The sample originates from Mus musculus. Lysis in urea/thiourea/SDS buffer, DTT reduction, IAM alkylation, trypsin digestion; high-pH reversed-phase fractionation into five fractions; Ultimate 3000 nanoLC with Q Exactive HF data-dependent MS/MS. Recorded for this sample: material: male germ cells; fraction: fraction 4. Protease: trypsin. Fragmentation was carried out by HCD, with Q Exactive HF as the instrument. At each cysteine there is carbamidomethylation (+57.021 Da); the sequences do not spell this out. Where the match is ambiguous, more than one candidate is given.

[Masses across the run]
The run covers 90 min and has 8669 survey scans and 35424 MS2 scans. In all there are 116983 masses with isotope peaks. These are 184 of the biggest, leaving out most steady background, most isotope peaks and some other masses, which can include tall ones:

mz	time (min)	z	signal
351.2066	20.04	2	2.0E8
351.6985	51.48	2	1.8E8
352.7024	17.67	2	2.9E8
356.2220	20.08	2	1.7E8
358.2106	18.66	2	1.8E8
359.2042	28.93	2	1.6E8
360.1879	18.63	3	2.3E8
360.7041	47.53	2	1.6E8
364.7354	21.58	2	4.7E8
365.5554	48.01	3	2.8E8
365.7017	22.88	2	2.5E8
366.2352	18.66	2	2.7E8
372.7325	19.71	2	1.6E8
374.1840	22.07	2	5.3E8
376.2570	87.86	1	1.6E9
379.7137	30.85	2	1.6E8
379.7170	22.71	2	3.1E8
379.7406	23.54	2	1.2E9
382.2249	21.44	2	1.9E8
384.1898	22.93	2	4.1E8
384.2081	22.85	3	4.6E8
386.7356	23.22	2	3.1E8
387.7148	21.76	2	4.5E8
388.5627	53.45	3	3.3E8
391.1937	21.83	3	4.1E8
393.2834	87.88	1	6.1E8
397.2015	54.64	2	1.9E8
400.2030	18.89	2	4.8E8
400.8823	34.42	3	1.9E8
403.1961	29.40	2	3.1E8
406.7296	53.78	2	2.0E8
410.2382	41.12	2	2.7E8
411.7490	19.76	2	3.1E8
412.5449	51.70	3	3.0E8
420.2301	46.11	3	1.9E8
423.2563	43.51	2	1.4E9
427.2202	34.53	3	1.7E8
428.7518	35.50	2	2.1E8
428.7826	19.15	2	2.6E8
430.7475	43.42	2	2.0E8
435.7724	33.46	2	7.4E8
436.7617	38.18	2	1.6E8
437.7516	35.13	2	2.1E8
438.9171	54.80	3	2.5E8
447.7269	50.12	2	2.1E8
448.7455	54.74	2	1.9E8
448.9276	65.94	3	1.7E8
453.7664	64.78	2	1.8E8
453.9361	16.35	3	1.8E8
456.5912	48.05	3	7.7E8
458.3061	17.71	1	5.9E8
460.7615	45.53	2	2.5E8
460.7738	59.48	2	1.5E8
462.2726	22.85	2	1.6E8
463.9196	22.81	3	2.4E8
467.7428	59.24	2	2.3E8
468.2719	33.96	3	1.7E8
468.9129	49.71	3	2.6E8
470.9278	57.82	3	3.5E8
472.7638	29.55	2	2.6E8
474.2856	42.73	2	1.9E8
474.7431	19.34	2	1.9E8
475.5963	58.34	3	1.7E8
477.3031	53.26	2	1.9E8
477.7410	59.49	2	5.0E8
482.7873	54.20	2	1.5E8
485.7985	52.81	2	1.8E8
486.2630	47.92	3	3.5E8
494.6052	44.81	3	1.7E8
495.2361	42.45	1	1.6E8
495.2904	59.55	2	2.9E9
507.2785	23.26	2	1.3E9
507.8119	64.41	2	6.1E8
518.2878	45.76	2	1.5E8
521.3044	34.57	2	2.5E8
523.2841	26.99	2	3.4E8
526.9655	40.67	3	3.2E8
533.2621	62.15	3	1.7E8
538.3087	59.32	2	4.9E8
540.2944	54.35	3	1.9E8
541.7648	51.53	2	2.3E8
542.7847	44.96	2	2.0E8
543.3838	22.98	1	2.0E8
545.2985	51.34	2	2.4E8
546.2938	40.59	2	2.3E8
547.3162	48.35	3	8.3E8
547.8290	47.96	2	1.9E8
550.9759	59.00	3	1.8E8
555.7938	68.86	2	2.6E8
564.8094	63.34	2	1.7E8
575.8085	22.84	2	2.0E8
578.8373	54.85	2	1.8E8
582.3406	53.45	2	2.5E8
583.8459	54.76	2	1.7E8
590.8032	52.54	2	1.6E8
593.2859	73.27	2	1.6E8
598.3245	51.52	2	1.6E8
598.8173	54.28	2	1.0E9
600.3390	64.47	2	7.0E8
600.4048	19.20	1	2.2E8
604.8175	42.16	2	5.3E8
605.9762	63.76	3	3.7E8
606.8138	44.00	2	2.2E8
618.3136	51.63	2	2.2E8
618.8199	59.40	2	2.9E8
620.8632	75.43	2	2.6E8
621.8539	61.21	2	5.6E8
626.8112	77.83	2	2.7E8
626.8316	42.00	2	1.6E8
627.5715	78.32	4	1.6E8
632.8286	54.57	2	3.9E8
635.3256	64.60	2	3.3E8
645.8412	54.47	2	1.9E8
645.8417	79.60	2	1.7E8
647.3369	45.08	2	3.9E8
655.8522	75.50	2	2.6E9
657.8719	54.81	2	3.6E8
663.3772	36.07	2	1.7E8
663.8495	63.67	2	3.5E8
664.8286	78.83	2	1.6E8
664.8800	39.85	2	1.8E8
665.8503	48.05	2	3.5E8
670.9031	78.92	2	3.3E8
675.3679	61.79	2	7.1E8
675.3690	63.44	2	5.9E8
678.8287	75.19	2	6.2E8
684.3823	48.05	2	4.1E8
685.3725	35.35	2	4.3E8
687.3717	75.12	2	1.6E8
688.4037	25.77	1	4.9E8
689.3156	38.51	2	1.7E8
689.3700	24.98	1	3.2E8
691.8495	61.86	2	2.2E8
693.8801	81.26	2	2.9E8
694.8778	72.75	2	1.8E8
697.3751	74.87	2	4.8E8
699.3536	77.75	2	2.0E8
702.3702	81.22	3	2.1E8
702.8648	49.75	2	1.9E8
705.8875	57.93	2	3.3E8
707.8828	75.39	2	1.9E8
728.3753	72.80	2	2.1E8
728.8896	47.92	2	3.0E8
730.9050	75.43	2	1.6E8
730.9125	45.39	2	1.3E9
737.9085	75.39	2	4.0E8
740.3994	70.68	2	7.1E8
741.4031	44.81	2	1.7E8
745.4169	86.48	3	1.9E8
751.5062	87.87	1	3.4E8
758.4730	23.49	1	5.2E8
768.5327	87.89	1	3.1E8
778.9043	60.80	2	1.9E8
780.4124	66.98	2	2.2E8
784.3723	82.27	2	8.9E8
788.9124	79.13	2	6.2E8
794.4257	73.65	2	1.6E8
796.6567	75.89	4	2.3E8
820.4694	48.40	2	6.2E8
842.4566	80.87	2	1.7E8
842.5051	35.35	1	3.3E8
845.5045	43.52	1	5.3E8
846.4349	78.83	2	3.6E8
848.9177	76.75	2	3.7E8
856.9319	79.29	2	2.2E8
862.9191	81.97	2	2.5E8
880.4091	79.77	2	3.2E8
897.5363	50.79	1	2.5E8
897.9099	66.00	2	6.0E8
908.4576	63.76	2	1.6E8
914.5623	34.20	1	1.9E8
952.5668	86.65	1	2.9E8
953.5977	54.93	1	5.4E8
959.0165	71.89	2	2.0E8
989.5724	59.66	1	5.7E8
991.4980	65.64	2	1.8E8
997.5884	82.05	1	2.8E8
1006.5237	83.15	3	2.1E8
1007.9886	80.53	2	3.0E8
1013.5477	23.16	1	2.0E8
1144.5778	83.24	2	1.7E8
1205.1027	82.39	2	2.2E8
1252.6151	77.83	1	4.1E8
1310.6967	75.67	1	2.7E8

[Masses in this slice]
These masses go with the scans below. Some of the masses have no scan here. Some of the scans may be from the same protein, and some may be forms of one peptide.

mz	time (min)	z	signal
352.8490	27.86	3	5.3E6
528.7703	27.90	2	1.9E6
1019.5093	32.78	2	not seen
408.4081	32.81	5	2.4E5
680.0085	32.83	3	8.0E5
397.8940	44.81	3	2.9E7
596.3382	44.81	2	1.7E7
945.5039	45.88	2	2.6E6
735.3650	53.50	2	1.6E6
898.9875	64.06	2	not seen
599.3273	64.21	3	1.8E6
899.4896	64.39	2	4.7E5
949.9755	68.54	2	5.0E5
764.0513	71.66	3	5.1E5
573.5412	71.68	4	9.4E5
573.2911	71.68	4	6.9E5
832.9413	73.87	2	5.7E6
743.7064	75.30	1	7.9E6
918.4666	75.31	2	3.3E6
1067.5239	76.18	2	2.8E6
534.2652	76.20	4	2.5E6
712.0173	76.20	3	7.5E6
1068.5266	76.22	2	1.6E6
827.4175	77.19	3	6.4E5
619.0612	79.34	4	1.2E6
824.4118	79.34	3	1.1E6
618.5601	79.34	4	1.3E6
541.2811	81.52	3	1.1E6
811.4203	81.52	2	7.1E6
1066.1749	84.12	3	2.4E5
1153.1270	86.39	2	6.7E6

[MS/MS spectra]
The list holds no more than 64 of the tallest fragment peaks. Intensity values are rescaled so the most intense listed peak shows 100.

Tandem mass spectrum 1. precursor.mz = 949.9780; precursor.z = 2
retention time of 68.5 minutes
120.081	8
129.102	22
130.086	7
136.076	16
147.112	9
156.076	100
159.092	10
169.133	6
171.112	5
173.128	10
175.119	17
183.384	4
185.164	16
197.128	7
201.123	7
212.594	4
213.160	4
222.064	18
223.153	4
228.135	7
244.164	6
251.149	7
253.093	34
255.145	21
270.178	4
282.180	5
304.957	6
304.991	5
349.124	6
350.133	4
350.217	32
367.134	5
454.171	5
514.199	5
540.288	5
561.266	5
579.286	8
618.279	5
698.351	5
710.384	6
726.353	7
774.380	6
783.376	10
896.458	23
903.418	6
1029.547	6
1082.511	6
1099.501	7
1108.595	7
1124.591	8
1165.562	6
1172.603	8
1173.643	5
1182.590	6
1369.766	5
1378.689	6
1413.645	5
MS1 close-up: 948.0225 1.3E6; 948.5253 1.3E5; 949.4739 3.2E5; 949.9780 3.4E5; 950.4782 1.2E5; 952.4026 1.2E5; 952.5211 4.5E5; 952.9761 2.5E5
Matches: no confident match

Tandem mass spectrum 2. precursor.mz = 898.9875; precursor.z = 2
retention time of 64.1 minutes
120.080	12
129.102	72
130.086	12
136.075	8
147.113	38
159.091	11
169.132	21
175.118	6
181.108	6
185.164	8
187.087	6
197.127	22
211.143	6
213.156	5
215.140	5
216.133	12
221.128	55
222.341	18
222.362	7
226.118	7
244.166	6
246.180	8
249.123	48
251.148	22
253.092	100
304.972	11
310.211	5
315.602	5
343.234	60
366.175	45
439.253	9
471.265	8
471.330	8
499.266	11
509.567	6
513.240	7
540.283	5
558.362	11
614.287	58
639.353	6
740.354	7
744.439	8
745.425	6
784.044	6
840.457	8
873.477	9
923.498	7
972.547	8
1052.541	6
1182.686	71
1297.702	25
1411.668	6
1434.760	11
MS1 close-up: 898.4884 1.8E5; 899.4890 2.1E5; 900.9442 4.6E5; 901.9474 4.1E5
Matches:
1) TFLHDPLVEWSKPVK via the M+1 peak	very high
Protein: a variant or close relative of Serine/threonine-protein kinase ATR (Atr, Q9JKK8)
Ion assignments: [(147.113, "y1"), (246.180, "y2"), (343.234, "y3"), (471.330, "y4"), (558.362, "y5"), (744.439, "y6"), (873.477, "y7"), (972.547, "y8"), (1182.686, "y10"), (1297.702, "y11"), (1434.760, "y12"), (249.123, "b2"), (499.266, "b4"), (614.287, "b5"), (923.498, "b8"), (1052.541, "b9"), (129.102, "y1-H2O"), (130.086, "y1-NH3"), (221.128, "a2"), (169.132, "int PV-CO"), (197.127, "int PV"), (211.143, "int PL"), (216.133, "int SK"), (251.148, "int LH"), (253.092, "int HD"), (310.211, "int PLV"), (366.175, "int LHD"), (439.253, "int PLVE"), (120.080, "F immonium"), (159.091, "W immonium")]

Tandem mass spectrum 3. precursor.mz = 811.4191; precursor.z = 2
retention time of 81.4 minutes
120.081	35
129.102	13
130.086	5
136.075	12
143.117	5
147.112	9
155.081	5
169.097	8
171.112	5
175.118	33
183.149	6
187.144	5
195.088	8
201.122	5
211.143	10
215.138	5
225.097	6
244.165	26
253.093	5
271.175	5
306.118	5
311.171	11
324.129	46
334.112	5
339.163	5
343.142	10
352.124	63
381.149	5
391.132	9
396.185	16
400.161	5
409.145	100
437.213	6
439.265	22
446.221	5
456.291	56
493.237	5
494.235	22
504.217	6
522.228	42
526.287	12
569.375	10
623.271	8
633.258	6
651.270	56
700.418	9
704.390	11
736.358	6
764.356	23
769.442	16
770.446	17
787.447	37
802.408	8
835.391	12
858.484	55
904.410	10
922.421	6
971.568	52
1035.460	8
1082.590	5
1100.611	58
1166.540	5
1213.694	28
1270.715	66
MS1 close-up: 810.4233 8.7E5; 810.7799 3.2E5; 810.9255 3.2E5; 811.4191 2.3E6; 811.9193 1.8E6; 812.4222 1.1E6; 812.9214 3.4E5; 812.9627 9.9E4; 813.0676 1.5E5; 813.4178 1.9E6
Matches:
1) (ac)-GDHGLELASMIPALR	very high
Protein: Serine/threonine-protein kinase ATR (Atr, Q9JKK8)
Ion assignments: [(175.118, "y1"), (456.291, "y4"), (569.375, "y5"), (700.418, "y6"), (787.447, "y7"), (858.484, "y8"), (971.568, "y9"), (1100.611, "y10"), (1213.694, "y11"), (1270.715, "y12"), (704.390, "y13++"), (352.124, "b3"), (409.145, "b4"), (522.228, "b5"), (651.270, "b6"), (764.356, "b7"), (835.391, "b8"), (922.421, "b9"), (1166.540, "b11"), (271.175, "y2-NH3"), (439.265, "y4-NH3"), (769.442, "y7-H2O"), (1082.590, "y10-H2O"), (334.112, "b3-H2O"), (391.132, "b4-H2O"), (504.217, "b5-H2O"), (633.258, "b6-H2O"), (904.410, "b9-H2O"), (1035.460, "b10-H2O"), (324.129, "a3"), (381.149, "a4"), (494.235, "a5"), (736.358, "a7"), (802.408, "prec-H2O++"), (143.117, "int GL-CO"), (169.097, "int PA"), (171.112, "int GL"), (183.149, "int IP-CO"), (195.088, "int HG"), (211.143, "int IP"), (225.097, "int DH-CO"), (253.093, "int DH"), (437.213, "int HGLE")]

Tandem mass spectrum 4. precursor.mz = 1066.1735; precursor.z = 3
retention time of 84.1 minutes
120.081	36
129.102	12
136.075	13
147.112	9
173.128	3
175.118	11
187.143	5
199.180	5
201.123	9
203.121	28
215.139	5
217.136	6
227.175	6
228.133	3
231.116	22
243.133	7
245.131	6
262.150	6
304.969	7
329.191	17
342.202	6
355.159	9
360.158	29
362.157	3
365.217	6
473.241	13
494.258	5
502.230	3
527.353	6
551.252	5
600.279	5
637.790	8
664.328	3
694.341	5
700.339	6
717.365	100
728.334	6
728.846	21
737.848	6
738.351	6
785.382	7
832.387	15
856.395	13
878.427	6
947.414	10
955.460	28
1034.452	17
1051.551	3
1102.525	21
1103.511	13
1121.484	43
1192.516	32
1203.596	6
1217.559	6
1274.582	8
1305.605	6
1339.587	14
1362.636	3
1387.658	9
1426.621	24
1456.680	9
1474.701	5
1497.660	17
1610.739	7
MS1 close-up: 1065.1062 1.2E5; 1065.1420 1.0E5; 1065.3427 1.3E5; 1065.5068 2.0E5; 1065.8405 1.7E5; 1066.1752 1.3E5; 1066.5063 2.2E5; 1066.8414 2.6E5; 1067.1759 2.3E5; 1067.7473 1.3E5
Matches:
1) IGEHYQQVFNGLSILASFASSDDPYQGPR	very high
Protein: Serine/threonine-protein kinase ATR (Atr, Q9JKK8)
Ion assignments: [(175.118, "y1"), (329.191, "y3"), (717.365, "y6"), (832.387, "y7"), (947.414, "y8"), (1034.452, "y9"), (1121.484, "y10"), (1192.516, "y11"), (1339.587, "y12"), (1426.621, "y13"), (1497.660, "y14"), (1610.739, "y15"), (600.279, "b5"), (728.334, "b6"), (856.395, "b7"), (955.460, "b8"), (1102.525, "b9"), (700.339, "y6-NH3"), (1456.680, "b13-NH3"), (728.846, "b13-NH3++"), (785.382, "b14-NH3++"), (173.128, "int LS-CO"), (199.180, "int IL-CO"), (201.123, "int LS"), (227.175, "int IL"), (228.133, "int QV"), (120.081, "F immonium"), (136.075, "Y immonium")]

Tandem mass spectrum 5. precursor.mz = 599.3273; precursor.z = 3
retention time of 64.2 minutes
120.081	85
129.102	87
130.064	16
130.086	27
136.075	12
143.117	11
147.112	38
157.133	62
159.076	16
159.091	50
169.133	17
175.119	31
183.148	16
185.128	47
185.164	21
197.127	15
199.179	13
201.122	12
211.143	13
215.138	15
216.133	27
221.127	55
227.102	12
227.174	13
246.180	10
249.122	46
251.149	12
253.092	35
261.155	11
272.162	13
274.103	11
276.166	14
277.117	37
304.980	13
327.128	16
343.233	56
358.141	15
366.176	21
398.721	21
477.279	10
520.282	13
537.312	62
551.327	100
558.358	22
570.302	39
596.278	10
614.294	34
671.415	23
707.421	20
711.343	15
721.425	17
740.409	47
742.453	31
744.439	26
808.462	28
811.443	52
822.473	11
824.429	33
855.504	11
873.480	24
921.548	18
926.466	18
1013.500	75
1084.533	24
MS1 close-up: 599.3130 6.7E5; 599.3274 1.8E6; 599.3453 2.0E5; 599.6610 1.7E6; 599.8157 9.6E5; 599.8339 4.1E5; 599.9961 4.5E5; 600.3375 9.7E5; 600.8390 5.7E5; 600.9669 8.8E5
Matches:
1) TFLHDPLVEWSKPVK	very high
Protein: a variant or close relative of Serine/threonine-protein kinase ATR (Atr, Q9JKK8)
Ion assignments: [(147.112, "y1"), (246.180, "y2"), (343.233, "y3"), (558.358, "y5"), (744.439, "y6"), (873.480, "y7"), (249.122, "b2"), (614.294, "b5"), (711.343, "b6"), (824.429, "b7"), (129.102, "y1-H2O"), (130.086, "y1-NH3"), (596.278, "b5-H2O"), (221.127, "a2"), (366.176, "int LHD"), (120.081, "F immonium"), (159.091, "W immonium")]
Looks chimeric with: LASDAGIFFTR [z=2] - y1 175.119, b2 185.128, b3 272.162, y2 276.166, y4 570.302, y6 740.409, y7 811.443, y8 926.466, y9 1013.500, y10 1084.533

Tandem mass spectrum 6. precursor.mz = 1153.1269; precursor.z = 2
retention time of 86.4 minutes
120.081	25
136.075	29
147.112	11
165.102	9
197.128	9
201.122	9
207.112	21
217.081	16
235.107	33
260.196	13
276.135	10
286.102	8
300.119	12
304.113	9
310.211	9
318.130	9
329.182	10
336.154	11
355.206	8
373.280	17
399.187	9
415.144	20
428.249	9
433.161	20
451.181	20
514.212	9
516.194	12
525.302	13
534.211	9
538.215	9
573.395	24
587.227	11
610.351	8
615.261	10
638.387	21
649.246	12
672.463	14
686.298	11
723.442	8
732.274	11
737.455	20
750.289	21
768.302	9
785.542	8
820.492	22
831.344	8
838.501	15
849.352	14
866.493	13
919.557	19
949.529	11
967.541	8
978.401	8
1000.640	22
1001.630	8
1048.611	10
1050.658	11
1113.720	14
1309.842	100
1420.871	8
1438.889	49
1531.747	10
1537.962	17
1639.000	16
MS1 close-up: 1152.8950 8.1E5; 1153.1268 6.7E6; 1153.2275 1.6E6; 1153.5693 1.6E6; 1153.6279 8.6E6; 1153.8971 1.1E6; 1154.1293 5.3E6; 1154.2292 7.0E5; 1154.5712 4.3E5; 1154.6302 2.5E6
Matches:
1) YATDSETVEPVISQLVTVILK	very high
Protein: Serine/threonine-protein kinase ATR (Atr, Q9JKK8)
Ion assignments: [(147.112, "y1"), (260.196, "y2"), (373.280, "y3"), (573.395, "y5"), (672.463, "y6"), (785.542, "y7"), (1000.640, "y9"), (1113.720, "y10"), (1309.842, "y12"), (1438.889, "y13"), (1537.962, "y14"), (1639.000, "y15"), (235.107, "b2"), (336.154, "b3"), (451.181, "b4"), (538.215, "b5"), (768.302, "b7"), (1420.871, "y13-H2O"), (649.246, "b6-H2O"), (750.289, "b7-H2O"), (978.401, "b9-H2O"), (207.112, "a2"), (197.128, "int PV"), (201.122, "int TV"), (217.081, "int TD"), (286.102, "int TDS-H2O"), (300.119, "int SET-H2O"), (304.113, "int TDS"), (310.211, "int PVI"), (318.130, "int SET"), (329.182, "int ISQ"), (428.249, "int VISQ"), (525.302, "int PVISQ"), (638.387, "int PVISQL"), (136.075, "Y immonium")]

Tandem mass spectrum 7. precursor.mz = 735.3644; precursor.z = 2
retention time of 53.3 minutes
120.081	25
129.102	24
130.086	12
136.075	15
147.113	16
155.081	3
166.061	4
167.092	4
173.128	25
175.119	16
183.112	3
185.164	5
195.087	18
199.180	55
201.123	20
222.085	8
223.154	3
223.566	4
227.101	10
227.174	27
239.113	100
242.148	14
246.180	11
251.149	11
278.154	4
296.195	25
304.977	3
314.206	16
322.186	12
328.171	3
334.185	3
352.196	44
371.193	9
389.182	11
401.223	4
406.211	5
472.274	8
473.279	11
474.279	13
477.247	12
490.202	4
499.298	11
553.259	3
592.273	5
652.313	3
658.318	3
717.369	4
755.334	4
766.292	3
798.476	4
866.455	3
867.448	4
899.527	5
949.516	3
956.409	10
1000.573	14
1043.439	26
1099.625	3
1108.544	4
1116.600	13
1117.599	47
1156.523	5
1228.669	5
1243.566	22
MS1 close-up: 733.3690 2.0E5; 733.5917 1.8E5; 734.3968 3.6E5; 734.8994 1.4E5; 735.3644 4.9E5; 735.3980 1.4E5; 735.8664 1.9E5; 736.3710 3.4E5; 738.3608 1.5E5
Matches:
1) LLSLSSNYDAQMK	very high
Protein: E3 ubiquitin-protein ligase HACE1 (Hace1, Q3U0D9)
Ion assignments: [(147.113, "y1"), (278.154, "y2"), (406.211, "y3"), (477.247, "y4"), (592.273, "y5"), (755.334, "y6"), (956.409, "y8"), (1043.439, "y9"), (1156.523, "y10"), (1243.566, "y11"), (227.174, "b2"), (314.206, "b3"), (129.102, "y1-H2O"), (130.086, "y1-NH3"), (389.182, "y3-NH3"), (296.195, "b3-H2O"), (199.180, "a2"), (136.075, "Y immonium")]

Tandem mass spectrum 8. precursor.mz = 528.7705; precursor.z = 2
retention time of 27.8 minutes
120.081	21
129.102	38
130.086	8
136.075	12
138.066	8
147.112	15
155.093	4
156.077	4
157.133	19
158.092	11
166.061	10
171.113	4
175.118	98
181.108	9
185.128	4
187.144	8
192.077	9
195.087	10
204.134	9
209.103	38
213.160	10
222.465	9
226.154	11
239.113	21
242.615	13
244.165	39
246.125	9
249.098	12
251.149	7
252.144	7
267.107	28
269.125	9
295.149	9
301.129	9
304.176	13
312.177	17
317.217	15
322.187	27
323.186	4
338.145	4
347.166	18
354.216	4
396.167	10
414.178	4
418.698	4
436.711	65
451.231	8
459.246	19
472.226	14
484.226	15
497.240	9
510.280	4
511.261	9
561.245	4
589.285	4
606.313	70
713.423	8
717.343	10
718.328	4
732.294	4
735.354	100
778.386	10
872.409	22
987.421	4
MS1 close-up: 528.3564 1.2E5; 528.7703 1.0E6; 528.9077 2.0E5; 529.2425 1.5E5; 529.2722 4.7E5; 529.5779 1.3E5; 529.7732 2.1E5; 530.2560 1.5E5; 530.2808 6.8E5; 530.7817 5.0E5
Matches:
1) LAHEFFHR	very high
Protein: Probable arginine--tRNA ligase, mitochondrial (Rars2, Q3U186)
Ion assignments: [(175.118, "y1"), (312.177, "y2"), (459.246, "y3"), (606.313, "y4"), (735.354, "y5"), (872.409, "y6"), (436.711, "y6++"), (472.226, "y7++"), (185.128, "b2"), (322.187, "b3"), (451.231, "b4"), (158.092, "y1-NH3"), (295.149, "y2-NH3"), (589.285, "y4-NH3"), (717.343, "y5-H2O"), (718.328, "y5-NH3"), (304.176, "b3-H2O"), (157.133, "a2"), (181.108, "int AH-CO"), (209.103, "int AH"), (239.113, "int HE-CO"), (249.098, "int HE-H2O"), (267.107, "int HE"), (338.145, "int AHE"), (396.167, "int HEF-H2O"), (414.178, "int HEF"), (561.245, "int HEFF"), (120.081, "F immonium")]

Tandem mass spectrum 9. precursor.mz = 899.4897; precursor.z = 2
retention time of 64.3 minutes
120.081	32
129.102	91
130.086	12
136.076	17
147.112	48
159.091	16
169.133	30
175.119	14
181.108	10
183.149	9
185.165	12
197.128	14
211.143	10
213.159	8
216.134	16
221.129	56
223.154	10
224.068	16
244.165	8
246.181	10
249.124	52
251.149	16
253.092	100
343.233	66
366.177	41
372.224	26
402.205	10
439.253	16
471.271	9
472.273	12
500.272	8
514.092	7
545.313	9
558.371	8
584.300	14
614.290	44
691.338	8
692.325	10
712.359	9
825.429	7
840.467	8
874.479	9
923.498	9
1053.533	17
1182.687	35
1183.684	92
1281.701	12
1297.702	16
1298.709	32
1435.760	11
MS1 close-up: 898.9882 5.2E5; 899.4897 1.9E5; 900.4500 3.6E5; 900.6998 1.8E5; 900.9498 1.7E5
Matches:
1) TFLHDPLVEWSKPVK via the M+2 peak	very high
Protein: a variant or close relative of Serine/threonine-protein kinase ATR (Atr, Q9JKK8)
Ion assignments: [(147.112, "y1"), (246.181, "y2"), (343.233, "y3"), (1182.687, "y10"), (1297.702, "y11"), (249.124, "b2"), (614.290, "b5"), (923.498, "b8"), (825.429, "b14++"), (129.102, "y1-H2O"), (130.086, "y1-NH3"), (221.129, "a2"), (366.177, "int LHD"), (439.253, "int PLVE"), (120.081, "F immonium"), (159.091, "W immonium"), (1183.684, "y10 isotope"), (1298.709, "y11 isotope")]

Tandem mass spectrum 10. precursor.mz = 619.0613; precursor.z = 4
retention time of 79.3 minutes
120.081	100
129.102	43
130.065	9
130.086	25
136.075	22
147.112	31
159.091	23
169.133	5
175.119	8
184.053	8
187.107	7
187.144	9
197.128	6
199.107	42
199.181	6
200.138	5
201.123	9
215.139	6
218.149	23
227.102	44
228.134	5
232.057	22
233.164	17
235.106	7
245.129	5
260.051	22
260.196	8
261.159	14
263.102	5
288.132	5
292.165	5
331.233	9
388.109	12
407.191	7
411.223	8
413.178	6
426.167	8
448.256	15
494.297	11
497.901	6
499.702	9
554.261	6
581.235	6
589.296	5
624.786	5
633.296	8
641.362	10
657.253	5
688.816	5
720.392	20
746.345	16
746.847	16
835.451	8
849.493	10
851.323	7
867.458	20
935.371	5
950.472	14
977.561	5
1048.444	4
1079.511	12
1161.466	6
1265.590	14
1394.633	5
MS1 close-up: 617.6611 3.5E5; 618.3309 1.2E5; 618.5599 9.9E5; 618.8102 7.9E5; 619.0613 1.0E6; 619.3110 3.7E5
Matches:
1) YKDVTLFLPEWEDGHFYLAK via the M+2 peak	very high
Protein: Serine/threonine-protein kinase ATR (Atr, Q9JKK8)
Ion assignments: [(147.112, "y1"), (218.149, "y2"), (331.233, "y3"), (494.297, "y4"), (641.362, "y5"), (835.451, "y7"), (950.472, "y8"), (1079.511, "y9"), (1265.590, "y10"), (633.296, "y10++"), (1394.633, "y11"), (746.345, "y12++"), (497.901, "y12+++"), (292.165, "b2"), (407.191, "b3"), (720.392, "b6"), (867.458, "b7"), (129.102, "y1-H2O"), (130.086, "y1-NH3"), (200.138, "y2-H2O"), (201.123, "y2-NH3"), (624.786, "y10-NH3++"), (688.816, "y11-H2O++"), (589.296, "b5-H2O"), (187.144, "int TL-CO"), (197.128, "int TL-H2O"), (199.107, "int PE-CO"), (215.139, "int TL"), (227.102, "int PE"), (233.164, "int LF-CO"), (261.159, "int LF"), (413.178, "int PEW"), (657.253, "int PEWED"), (120.081, "F immonium"), (136.075, "Y immonium"), (159.091, "W immonium"), (746.847, "y12++ isotope")]

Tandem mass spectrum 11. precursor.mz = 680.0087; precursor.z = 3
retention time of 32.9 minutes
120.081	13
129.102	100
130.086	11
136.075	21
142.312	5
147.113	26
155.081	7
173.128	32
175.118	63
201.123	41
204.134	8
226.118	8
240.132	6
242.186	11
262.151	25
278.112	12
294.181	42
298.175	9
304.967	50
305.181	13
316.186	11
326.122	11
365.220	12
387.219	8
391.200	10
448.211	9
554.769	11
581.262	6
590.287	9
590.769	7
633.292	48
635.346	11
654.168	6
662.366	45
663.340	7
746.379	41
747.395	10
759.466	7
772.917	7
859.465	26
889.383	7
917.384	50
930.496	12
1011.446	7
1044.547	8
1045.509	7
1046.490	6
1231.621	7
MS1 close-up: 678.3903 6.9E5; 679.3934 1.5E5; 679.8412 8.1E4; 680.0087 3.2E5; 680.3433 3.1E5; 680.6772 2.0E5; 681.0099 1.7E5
Matches:
1) KAGHHQTAYNALLNAGESR	very high
Protein: Serine/threonine-protein kinase ATR (Atr, Q9JKK8)
Ion assignments: [(175.118, "y1"), (262.151, "y2"), (391.200, "y3"), (448.211, "y4"), (633.292, "y6"), (746.379, "y7"), (859.465, "y8"), (930.496, "y9"), (1044.547, "y10"), (554.769, "b10++"), (590.287, "b11++"), (240.132, "b3-NH3"), (136.075, "Y immonium")]

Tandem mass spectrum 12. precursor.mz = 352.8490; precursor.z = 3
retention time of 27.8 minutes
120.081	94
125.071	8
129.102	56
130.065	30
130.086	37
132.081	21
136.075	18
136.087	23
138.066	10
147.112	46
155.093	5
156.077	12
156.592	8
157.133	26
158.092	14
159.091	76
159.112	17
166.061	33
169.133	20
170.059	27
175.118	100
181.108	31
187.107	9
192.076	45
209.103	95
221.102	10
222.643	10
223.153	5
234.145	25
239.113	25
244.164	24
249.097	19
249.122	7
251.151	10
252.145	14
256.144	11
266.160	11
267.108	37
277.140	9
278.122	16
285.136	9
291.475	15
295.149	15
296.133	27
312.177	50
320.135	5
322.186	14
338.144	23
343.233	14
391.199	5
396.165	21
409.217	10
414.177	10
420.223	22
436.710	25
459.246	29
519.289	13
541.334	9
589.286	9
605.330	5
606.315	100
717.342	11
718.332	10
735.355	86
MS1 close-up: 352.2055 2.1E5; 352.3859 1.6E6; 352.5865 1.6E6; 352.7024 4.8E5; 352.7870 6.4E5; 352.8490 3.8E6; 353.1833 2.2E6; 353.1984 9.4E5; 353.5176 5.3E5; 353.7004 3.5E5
Same neutral mass as scan 8, at another charge and at about the same time. Recurring here: that scan's b3, y1, y2, y3, y4, y5 and y6++.
Matches:
1) LAHEFFHR	very high
Protein: Probable arginine--tRNA ligase, mitochondrial (Rars2, Q3U186)
Ion assignments: [(175.118, "y1"), (312.177, "y2"), (156.592, "y2++"), (459.246, "y3"), (606.315, "y4"), (735.355, "y5"), (436.710, "y6++"), (291.475, "y6+++"), (322.186, "b3"), (158.092, "y1-NH3"), (295.149, "y2-NH3"), (589.286, "y4-NH3"), (717.342, "y5-H2O"), (718.332, "y5-NH3"), (157.133, "a2"), (320.135, "int AHE-H2O"), (338.144, "int AHE"), (396.165, "int HEF-H2O"), (414.177, "int HEF"), (120.081, "F immonium")]

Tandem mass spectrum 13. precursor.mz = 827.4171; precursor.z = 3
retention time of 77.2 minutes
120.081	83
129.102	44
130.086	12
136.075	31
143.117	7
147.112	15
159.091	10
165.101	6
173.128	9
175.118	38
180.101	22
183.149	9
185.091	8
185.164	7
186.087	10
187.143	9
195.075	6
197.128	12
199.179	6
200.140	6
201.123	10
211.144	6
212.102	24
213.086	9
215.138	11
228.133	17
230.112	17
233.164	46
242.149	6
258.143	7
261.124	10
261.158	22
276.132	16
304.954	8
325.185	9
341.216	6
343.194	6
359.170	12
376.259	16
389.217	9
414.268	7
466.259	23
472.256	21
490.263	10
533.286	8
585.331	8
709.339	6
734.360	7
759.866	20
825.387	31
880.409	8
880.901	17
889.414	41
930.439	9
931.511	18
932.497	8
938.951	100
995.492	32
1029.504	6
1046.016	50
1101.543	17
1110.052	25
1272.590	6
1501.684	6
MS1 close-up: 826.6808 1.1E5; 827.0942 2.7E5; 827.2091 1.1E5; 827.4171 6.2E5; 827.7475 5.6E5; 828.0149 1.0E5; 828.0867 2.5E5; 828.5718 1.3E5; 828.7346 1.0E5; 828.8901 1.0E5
Matches:
1) LFQTIVQMTQNEDLRENMLR via the M+1 peak	very high
Protein: E3 ubiquitin-protein ligase HACE1 (Hace1, Q3U0D9)
Ion assignments: [(175.118, "y1"), (533.286, "y4"), (931.511, "y7"), (466.259, "y7++"), (709.339, "y11++"), (759.866, "y12++"), (825.387, "y13++"), (889.414, "y14++"), (938.951, "y15++"), (995.492, "y16++"), (1046.016, "y17++"), (1110.052, "y18++"), (261.158, "b2"), (389.217, "b3"), (490.263, "b4"), (1029.504, "y8-NH3"), (1272.590, "y10-NH3"), (880.409, "y14-H2O++"), (880.901, "y14-NH3++"), (930.439, "y15-NH3++"), (472.256, "b4-H2O"), (233.164, "a2"), (187.143, "int TI-CO"), (197.128, "int TI-H2O"), (200.140, "int VQ-CO"), (212.102, "int QT-H2O"), (215.138, "int TI"), (228.133, "int VQ"), (230.112, "int QT"), (276.132, "int FQ"), (325.185, "int QTI-H2O"), (341.216, "int IVQ"), (343.194, "int QTI"), (120.081, "F immonium")]

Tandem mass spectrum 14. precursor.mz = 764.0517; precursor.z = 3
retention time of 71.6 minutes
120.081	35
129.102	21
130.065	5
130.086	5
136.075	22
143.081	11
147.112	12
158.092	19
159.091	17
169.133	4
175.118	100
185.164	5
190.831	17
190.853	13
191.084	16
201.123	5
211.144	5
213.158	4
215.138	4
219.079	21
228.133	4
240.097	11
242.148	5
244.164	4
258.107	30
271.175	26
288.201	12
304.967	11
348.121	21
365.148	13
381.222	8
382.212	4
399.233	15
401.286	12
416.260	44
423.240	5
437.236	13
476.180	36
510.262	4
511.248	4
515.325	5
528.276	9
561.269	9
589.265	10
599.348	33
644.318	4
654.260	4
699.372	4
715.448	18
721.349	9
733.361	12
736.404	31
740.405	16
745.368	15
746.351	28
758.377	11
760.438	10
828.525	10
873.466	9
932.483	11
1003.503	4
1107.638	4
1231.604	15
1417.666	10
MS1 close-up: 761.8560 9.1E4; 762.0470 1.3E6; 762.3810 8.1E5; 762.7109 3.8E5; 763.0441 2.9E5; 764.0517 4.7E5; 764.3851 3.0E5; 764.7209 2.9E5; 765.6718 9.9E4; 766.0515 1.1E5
Matches:
1) RLITDHHWNNAGDLMDLIR	very high
Protein: Translation initiation factor eIF2B subunit beta (Eif2b2, Q99LD9)
Ion assignments: [(175.118, "y1"), (288.201, "y2"), (401.286, "y3"), (760.438, "y6"), (932.483, "y8"), (1231.604, "y11"), (599.348, "b5"), (736.404, "b6"), (873.466, "b7"), (437.236, "b7++"), (644.318, "b10++"), (158.092, "y1-NH3"), (271.175, "y2-NH3"), (758.377, "prec-NH3+++"), (159.091, "W immonium")]

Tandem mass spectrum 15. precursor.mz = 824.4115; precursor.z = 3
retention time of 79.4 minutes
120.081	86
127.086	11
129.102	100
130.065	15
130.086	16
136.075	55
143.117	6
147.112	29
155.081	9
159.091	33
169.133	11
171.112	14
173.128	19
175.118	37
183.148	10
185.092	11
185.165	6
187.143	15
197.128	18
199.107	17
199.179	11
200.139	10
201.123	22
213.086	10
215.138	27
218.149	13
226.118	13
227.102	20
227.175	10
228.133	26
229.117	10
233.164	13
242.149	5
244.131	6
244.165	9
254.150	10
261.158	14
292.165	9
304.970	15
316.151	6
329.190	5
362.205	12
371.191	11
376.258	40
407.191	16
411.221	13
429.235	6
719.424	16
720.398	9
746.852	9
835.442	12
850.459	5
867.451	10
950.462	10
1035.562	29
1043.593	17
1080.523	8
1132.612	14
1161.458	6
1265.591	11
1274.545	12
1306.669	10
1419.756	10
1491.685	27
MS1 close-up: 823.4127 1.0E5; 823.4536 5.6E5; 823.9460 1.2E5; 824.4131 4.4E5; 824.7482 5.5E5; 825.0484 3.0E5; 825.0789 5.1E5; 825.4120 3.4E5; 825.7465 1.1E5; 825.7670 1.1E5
Matches:
1) YKDVTLFLPEWEDGHFYLAK	very high
Protein: Serine/threonine-protein kinase ATR (Atr, Q9JKK8)
Ion assignments: [(147.112, "y1"), (218.149, "y2"), (835.442, "y7"), (950.462, "y8"), (1265.591, "y10"), (1491.685, "y12"), (292.165, "b2"), (407.191, "b3"), (867.451, "b7"), (129.102, "y1-H2O"), (130.086, "y1-NH3"), (200.139, "y2-H2O"), (201.123, "y2-NH3"), (316.151, "int DVT"), (362.205, "int TLF"), (429.235, "int DVTL"), (120.081, "F immonium"), (136.075, "Y immonium"), (159.091, "W immonium")]

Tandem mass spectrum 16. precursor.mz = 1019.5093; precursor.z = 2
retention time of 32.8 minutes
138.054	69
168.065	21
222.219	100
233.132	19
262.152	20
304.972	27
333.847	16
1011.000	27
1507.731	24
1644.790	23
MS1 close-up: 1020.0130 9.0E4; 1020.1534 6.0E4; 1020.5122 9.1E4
Matches:
1) KAGHHQTAYNALLNAGESR	low
Protein: Serine/threonine-protein kinase ATR (Atr, Q9JKK8), if the peptide is right
Ion assignments: [(262.152, "y2"), (1507.731, "y14"), (1644.790, "y15"), (1011.000, "prec-NH3++")]

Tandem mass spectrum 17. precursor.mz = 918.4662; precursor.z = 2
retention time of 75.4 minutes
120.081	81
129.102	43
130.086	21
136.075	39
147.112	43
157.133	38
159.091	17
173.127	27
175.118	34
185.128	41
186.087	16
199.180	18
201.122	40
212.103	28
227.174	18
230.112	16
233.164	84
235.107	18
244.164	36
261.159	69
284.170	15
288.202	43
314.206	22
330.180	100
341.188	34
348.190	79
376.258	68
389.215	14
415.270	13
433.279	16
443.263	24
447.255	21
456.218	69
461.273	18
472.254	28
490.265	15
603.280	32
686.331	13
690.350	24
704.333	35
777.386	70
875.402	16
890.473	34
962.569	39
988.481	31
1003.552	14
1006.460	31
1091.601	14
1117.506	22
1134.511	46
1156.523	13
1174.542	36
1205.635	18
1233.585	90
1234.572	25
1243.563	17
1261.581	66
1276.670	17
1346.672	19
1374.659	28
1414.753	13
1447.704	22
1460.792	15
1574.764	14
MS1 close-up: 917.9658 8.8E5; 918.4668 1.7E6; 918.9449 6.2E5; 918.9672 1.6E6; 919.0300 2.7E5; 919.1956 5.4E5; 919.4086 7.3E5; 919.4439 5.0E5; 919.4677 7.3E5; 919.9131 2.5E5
Matches:
1) LFQTIVQMTQNEDLR	very high
Protein: E3 ubiquitin-protein ligase HACE1 (Hace1, Q3U0D9)
Ion assignments: [(175.118, "y1"), (288.202, "y2"), (1006.460, "y8"), (1134.511, "y9"), (1233.585, "y10"), (1346.672, "y11"), (1447.704, "y12"), (261.159, "b2"), (389.215, "b3"), (490.265, "b4"), (472.254, "b4-H2O"), (233.164, "a2"), (314.206, "int TIV"), (120.081, "F immonium")]

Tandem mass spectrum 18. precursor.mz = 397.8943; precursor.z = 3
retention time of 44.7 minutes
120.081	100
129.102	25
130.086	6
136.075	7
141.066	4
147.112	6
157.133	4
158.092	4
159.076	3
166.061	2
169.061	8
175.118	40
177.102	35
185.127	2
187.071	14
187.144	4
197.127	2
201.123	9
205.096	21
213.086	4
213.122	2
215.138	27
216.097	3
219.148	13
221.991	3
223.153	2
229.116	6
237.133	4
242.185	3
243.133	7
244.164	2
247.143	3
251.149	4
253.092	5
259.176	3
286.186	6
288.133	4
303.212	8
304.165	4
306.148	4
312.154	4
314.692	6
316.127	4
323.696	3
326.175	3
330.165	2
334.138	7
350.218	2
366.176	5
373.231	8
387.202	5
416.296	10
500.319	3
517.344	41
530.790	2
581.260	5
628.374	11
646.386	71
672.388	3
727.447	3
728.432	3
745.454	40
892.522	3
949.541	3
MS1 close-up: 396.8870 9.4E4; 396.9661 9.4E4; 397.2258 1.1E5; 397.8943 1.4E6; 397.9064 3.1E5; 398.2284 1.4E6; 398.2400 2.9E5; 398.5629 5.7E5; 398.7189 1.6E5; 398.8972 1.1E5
Matches:
1) IEGFVETLKR	very high
Protein: Translation initiation factor eIF2B subunit beta (Eif2b2, Q99LD9)
Ion assignments: [(175.118, "y1"), (303.212, "y2"), (416.296, "y3"), (517.344, "y4"), (259.176, "y4++"), (646.386, "y5"), (323.696, "y5++"), (745.454, "y6"), (373.231, "y6++"), (892.522, "y7"), (949.541, "y8"), (243.133, "b2"), (158.092, "y1-NH3"), (286.186, "y2-NH3"), (500.319, "y4-NH3"), (628.374, "y5-H2O"), (314.692, "y5-H2O++"), (727.447, "y6-H2O"), (728.432, "y6-NH3"), (530.790, "y9-H2O++"), (215.138, "a2"), (159.076, "int EG-CO"), (169.061, "int EG-H2O"), (177.102, "int GF-CO"), (187.071, "int EG"), (201.123, "int VE-CO"), (205.096, "int GF"), (219.148, "int FV-CO"), (229.116, "int VE"), (242.185, "int LK"), (247.143, "int FV"), (304.165, "int GFV"), (312.154, "int VET-H2O"), (316.127, "int EGF-H2O"), (330.165, "int VET"), (334.138, "int EGF"), (120.081, "F immonium")]

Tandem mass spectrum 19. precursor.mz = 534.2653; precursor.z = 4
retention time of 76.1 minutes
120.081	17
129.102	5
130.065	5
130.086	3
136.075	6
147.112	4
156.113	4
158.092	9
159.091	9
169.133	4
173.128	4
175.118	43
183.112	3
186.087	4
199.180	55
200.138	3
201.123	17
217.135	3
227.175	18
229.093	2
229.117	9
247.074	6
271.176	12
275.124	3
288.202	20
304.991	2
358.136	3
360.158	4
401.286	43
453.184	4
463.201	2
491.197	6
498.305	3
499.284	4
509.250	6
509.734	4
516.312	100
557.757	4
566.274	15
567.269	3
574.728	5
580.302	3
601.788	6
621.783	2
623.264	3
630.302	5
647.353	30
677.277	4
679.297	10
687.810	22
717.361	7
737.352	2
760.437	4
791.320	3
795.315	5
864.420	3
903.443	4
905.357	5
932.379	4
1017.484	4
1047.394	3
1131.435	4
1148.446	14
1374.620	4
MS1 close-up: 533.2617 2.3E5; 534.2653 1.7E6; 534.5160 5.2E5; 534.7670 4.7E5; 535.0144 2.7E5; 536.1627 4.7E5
Against scan 14, the neutral mass is about 156.10 Da lighter. Shared peaks include that scan's y1, y2, y3 and y6. Moved by the same mass, divided by the ion's charge: that scan's b6 to 580.302 (b5 here), b7 to 717.361 (b6 here), b10++ to 566.274 (b9++ here).
Matches:
1) LITDHHWNNAGDLMDLIR	very high
Protein: Translation initiation factor eIF2B subunit beta (Eif2b2, Q99LD9)
Ion assignments: [(175.118, "y1"), (288.202, "y2"), (401.286, "y3"), (516.312, "y4"), (647.353, "y5"), (760.437, "y6"), (227.175, "b2"), (580.302, "b5"), (717.361, "b6"), (903.443, "b7"), (1017.484, "b8"), (509.250, "b8++"), (566.274, "b9++"), (601.788, "b10++"), (630.302, "b11++"), (1374.620, "b12"), (687.810, "b12++"), (158.092, "y1-NH3"), (271.176, "y2-NH3"), (498.305, "y4-H2O"), (499.284, "y4-NH3"), (557.757, "b9-NH3++"), (621.783, "b11-NH3++"), (679.297, "b12-NH3++"), (199.180, "a2"), (186.087, "int NA"), (201.123, "int DL-CO"), (229.093, "int NN"), (229.117, "int DL"), (247.074, "int MD"), (275.124, "int HH"), (358.136, "int NAGD"), (360.158, "int DLM"), (491.197, "int TDHH"), (159.091, "W immonium")]

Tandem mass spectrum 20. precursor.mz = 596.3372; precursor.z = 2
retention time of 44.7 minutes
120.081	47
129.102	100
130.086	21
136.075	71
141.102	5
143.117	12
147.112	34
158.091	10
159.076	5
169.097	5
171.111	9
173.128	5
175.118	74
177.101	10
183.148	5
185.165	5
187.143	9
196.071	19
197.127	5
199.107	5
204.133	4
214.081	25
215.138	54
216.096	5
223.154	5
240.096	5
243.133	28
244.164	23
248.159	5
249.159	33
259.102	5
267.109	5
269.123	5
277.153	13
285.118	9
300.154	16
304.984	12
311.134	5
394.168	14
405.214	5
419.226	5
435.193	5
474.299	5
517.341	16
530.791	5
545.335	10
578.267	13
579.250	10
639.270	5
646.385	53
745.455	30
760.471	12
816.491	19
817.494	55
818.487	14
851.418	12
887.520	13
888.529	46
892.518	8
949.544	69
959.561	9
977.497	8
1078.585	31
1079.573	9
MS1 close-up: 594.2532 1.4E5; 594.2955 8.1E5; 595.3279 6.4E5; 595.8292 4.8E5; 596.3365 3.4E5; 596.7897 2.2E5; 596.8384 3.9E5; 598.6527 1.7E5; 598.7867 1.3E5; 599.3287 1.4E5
The same neutral mass as scan 18, in a different charge state and at about the same time. Shared peaks include scan 18's b2, y1, y4, y5, y6, y7 and y8.
Matches:
1) IEGFVETLKR	very high
Protein: Translation initiation factor eIF2B subunit beta (Eif2b2, Q99LD9)
Ion assignments: [(175.118, "y1"), (517.341, "y4"), (646.385, "y5"), (745.455, "y6"), (892.518, "y7"), (949.544, "y8"), (1078.585, "y9"), (243.133, "b2"), (300.154, "b3"), (158.091, "y1-NH3"), (530.791, "y9-H2O++"), (215.138, "a2"), (120.081, "F immonium")]

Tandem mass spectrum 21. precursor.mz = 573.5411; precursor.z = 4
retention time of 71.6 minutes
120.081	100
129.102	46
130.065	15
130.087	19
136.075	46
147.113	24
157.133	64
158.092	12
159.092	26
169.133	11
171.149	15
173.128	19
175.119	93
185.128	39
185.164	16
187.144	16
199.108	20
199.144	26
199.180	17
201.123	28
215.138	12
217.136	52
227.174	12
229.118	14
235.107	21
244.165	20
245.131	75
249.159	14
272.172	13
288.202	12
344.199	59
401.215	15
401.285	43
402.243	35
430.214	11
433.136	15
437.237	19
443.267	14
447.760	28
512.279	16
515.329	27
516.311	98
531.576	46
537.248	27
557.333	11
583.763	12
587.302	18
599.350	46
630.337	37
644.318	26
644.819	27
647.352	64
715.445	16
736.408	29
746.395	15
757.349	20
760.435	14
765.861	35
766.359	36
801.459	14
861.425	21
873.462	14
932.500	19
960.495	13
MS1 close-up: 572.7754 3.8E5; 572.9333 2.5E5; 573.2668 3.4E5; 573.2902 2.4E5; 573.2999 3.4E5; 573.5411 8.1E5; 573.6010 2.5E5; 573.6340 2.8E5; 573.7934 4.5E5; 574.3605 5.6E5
Matches:
1) RLITDHHWNNAGDLMDLIR via the M+1 peak	very high
Protein: Translation initiation factor eIF2B subunit beta (Eif2b2, Q99LD9)
Ion assignments: [(175.119, "y1"), (288.202, "y2"), (401.285, "y3"), (516.311, "y4"), (647.352, "y5"), (760.435, "y6"), (599.350, "b5"), (736.408, "b6"), (873.462, "b7"), (437.237, "b7++"), (587.302, "b9++"), (644.318, "b10++"), (765.861, "b13++"), (158.092, "y1-NH3"), (757.349, "b13-NH3++"), (159.092, "W immonium"), (644.819, "b10++ isotope"), (766.359, "b13++ isotope")]

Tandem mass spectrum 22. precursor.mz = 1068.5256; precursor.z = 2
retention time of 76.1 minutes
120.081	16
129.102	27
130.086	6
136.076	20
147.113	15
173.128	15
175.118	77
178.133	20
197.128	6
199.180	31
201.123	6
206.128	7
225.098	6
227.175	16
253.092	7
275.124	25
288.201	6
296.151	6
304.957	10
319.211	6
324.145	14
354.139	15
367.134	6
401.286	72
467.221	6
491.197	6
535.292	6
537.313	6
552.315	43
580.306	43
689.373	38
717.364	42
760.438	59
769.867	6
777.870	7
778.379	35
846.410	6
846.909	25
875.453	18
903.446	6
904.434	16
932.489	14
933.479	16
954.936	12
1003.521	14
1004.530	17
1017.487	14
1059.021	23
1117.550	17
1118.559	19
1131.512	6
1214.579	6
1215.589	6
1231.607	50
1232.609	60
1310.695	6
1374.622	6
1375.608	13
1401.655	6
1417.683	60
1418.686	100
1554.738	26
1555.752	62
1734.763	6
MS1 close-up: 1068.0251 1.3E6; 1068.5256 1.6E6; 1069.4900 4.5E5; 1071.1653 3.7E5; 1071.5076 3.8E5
Matches:
1) LITDHHWNNAGDLMDLIR via the M+2 peak	very high
Protein: Translation initiation factor eIF2B subunit beta (Eif2b2, Q99LD9)
Ion assignments: [(175.118, "y1"), (288.201, "y2"), (401.286, "y3"), (760.438, "y6"), (875.453, "y7"), (932.489, "y8"), (1003.521, "y9"), (1117.550, "y10"), (1231.607, "y11"), (1417.683, "y12"), (1554.738, "y13"), (777.870, "y13++"), (846.410, "y14++"), (227.175, "b2"), (580.306, "b5"), (717.364, "b6"), (903.446, "b7"), (1017.487, "b8"), (1131.512, "b9"), (1374.622, "b12"), (1214.579, "y11-NH3"), (199.180, "a2"), (552.315, "a5"), (689.373, "a6"), (1059.021, "prec-NH3++"), (225.098, "int DH-CO"), (253.092, "int DH"), (275.124, "int HH"), (296.151, "int HW-CO"), (324.145, "int HW"), (354.139, "int TDH"), (467.221, "int ITDH"), (491.197, "int TDHH"), (846.909, "y14++ isotope"), (1004.530, "y9 isotope"), (1118.559, "y10 isotope"), (1215.589, "y11-NH3 isotope"), (1232.609, "y11 isotope"), (1418.686, "y12 isotope"), (1555.752, "y13 isotope")]

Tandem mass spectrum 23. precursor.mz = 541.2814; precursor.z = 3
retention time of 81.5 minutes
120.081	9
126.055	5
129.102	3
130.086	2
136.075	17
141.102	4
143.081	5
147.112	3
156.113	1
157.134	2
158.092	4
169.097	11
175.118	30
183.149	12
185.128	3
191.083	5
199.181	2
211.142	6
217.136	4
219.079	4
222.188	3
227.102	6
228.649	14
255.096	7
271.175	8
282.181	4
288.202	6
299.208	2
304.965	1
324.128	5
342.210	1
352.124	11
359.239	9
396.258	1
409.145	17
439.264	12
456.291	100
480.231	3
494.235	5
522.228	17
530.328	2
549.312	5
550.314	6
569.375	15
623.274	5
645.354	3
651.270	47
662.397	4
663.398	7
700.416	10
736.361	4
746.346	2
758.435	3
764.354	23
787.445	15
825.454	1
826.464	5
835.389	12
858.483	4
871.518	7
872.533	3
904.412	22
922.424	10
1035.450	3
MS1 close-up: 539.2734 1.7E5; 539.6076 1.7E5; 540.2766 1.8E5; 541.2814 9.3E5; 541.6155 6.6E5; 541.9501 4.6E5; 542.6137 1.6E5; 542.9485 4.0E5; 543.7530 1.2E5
The same neutral mass as scan 3, in a different charge state and at about the same time. Recurring here: scan 3's b8, b9, y1, y4, y5, y6, y7 and y8.
Matches:
1) (ac)-GDHGLELASMIPALR	very high
Protein: Serine/threonine-protein kinase ATR (Atr, Q9JKK8)
Ion assignments: [(175.118, "y1"), (288.202, "y2"), (359.239, "y3"), (456.291, "y4"), (228.649, "y4++"), (569.375, "y5"), (700.416, "y6"), (787.445, "y7"), (858.483, "y8"), (352.124, "b3"), (409.145, "b4"), (522.228, "b5"), (651.270, "b6"), (764.354, "b7"), (835.389, "b8"), (922.424, "b9"), (158.092, "y1-NH3"), (271.175, "y2-NH3"), (342.210, "y3-NH3"), (439.264, "y4-NH3"), (746.346, "b7-H2O"), (904.412, "b9-H2O"), (1035.450, "b10-H2O"), (324.128, "a3"), (494.235, "a5"), (623.274, "a6"), (736.361, "a7"), (141.102, "int PA-CO"), (157.134, "int LA-CO"), (169.097, "int PA"), (183.149, "int IP-CO"), (185.128, "int LA"), (191.083, "int SM-CO"), (211.142, "int IP"), (219.079, "int SM"), (282.181, "int IPA")]

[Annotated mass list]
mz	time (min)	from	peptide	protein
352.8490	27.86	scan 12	LAHEFFHR	Rars2
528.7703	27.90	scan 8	LAHEFFHR	Rars2
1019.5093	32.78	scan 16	KAGHHQTAYNALLNAGESR (uncertain)	Atr, if the peptide is right
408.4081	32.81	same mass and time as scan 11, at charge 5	KAGHHQTAYNALLNAGESR	Atr
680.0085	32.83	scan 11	KAGHHQTAYNALLNAGESR	Atr
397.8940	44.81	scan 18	IEGFVETLKR	Eif2b2
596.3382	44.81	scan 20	IEGFVETLKR	Eif2b2
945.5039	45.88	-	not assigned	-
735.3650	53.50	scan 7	LLSLSSNYDAQMK	Hace1
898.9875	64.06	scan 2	TFLHDPLVEWSKPVK via the M+1 peak	a variant or close relative of Atr
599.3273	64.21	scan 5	TFLHDPLVEWSKPVK	a variant or close relative of Atr
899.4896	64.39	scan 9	TFLHDPLVEWSKPVK via the M+2 peak	a variant or close relative of Atr
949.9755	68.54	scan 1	not assigned	-
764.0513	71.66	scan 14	RLITDHHWNNAGDLMDLIR	Eif2b2
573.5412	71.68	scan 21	RLITDHHWNNAGDLMDLIR via the M+1 peak	Eif2b2
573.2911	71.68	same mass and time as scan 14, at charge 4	RLITDHHWNNAGDLMDLIR	Eif2b2
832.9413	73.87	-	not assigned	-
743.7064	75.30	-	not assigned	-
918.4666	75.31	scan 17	LFQTIVQMTQNEDLR	Hace1
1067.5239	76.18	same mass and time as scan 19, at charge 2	LITDHHWNNAGDLMDLIR	Eif2b2
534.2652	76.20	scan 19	LITDHHWNNAGDLMDLIR	Eif2b2
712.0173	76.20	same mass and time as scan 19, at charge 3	LITDHHWNNAGDLMDLIR	Eif2b2
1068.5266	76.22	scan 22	LITDHHWNNAGDLMDLIR via the M+2 peak	Eif2b2
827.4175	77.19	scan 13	LFQTIVQMTQNEDLRENMLR via the M+1 peak	Hace1
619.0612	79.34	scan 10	YKDVTLFLPEWEDGHFYLAK via the M+2 peak	Atr
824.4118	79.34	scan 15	YKDVTLFLPEWEDGHFYLAK	Atr
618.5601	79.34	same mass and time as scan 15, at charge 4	YKDVTLFLPEWEDGHFYLAK	Atr
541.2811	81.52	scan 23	(ac)-GDHGLELASMIPALR	Atr
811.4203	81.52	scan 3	(ac)-GDHGLELASMIPALR	Atr
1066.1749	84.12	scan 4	IGEHYQQVFNGLSILASFASSDDPYQGPR	Atr
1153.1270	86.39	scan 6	YATDSETVEPVISQLVTVILK	Atr

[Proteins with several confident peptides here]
- Scans 2, 3, 4, 5, 6, 9, 10, 11, 15 and 23: 6 peptides of Serine/threonine-protein kinase ATR (Atr, Q9JKK8) or of its close relatives. Scan 16 may belong here too.
- Scans 7, 13 and 17: 3 peptides of E3 ubiquitin-protein ligase HACE1 (Hace1, Q3U0D9). These scans cover residues 255-274 and 306-318 of its 909 residues.
- Scans 14, 18, 19, 20, 21 and 22: 3 peptides of Translation initiation factor eIF2B subunit beta (Eif2b2, Q99LD9). These scans cover residues 15-24 and 44-62 of its 351 residues.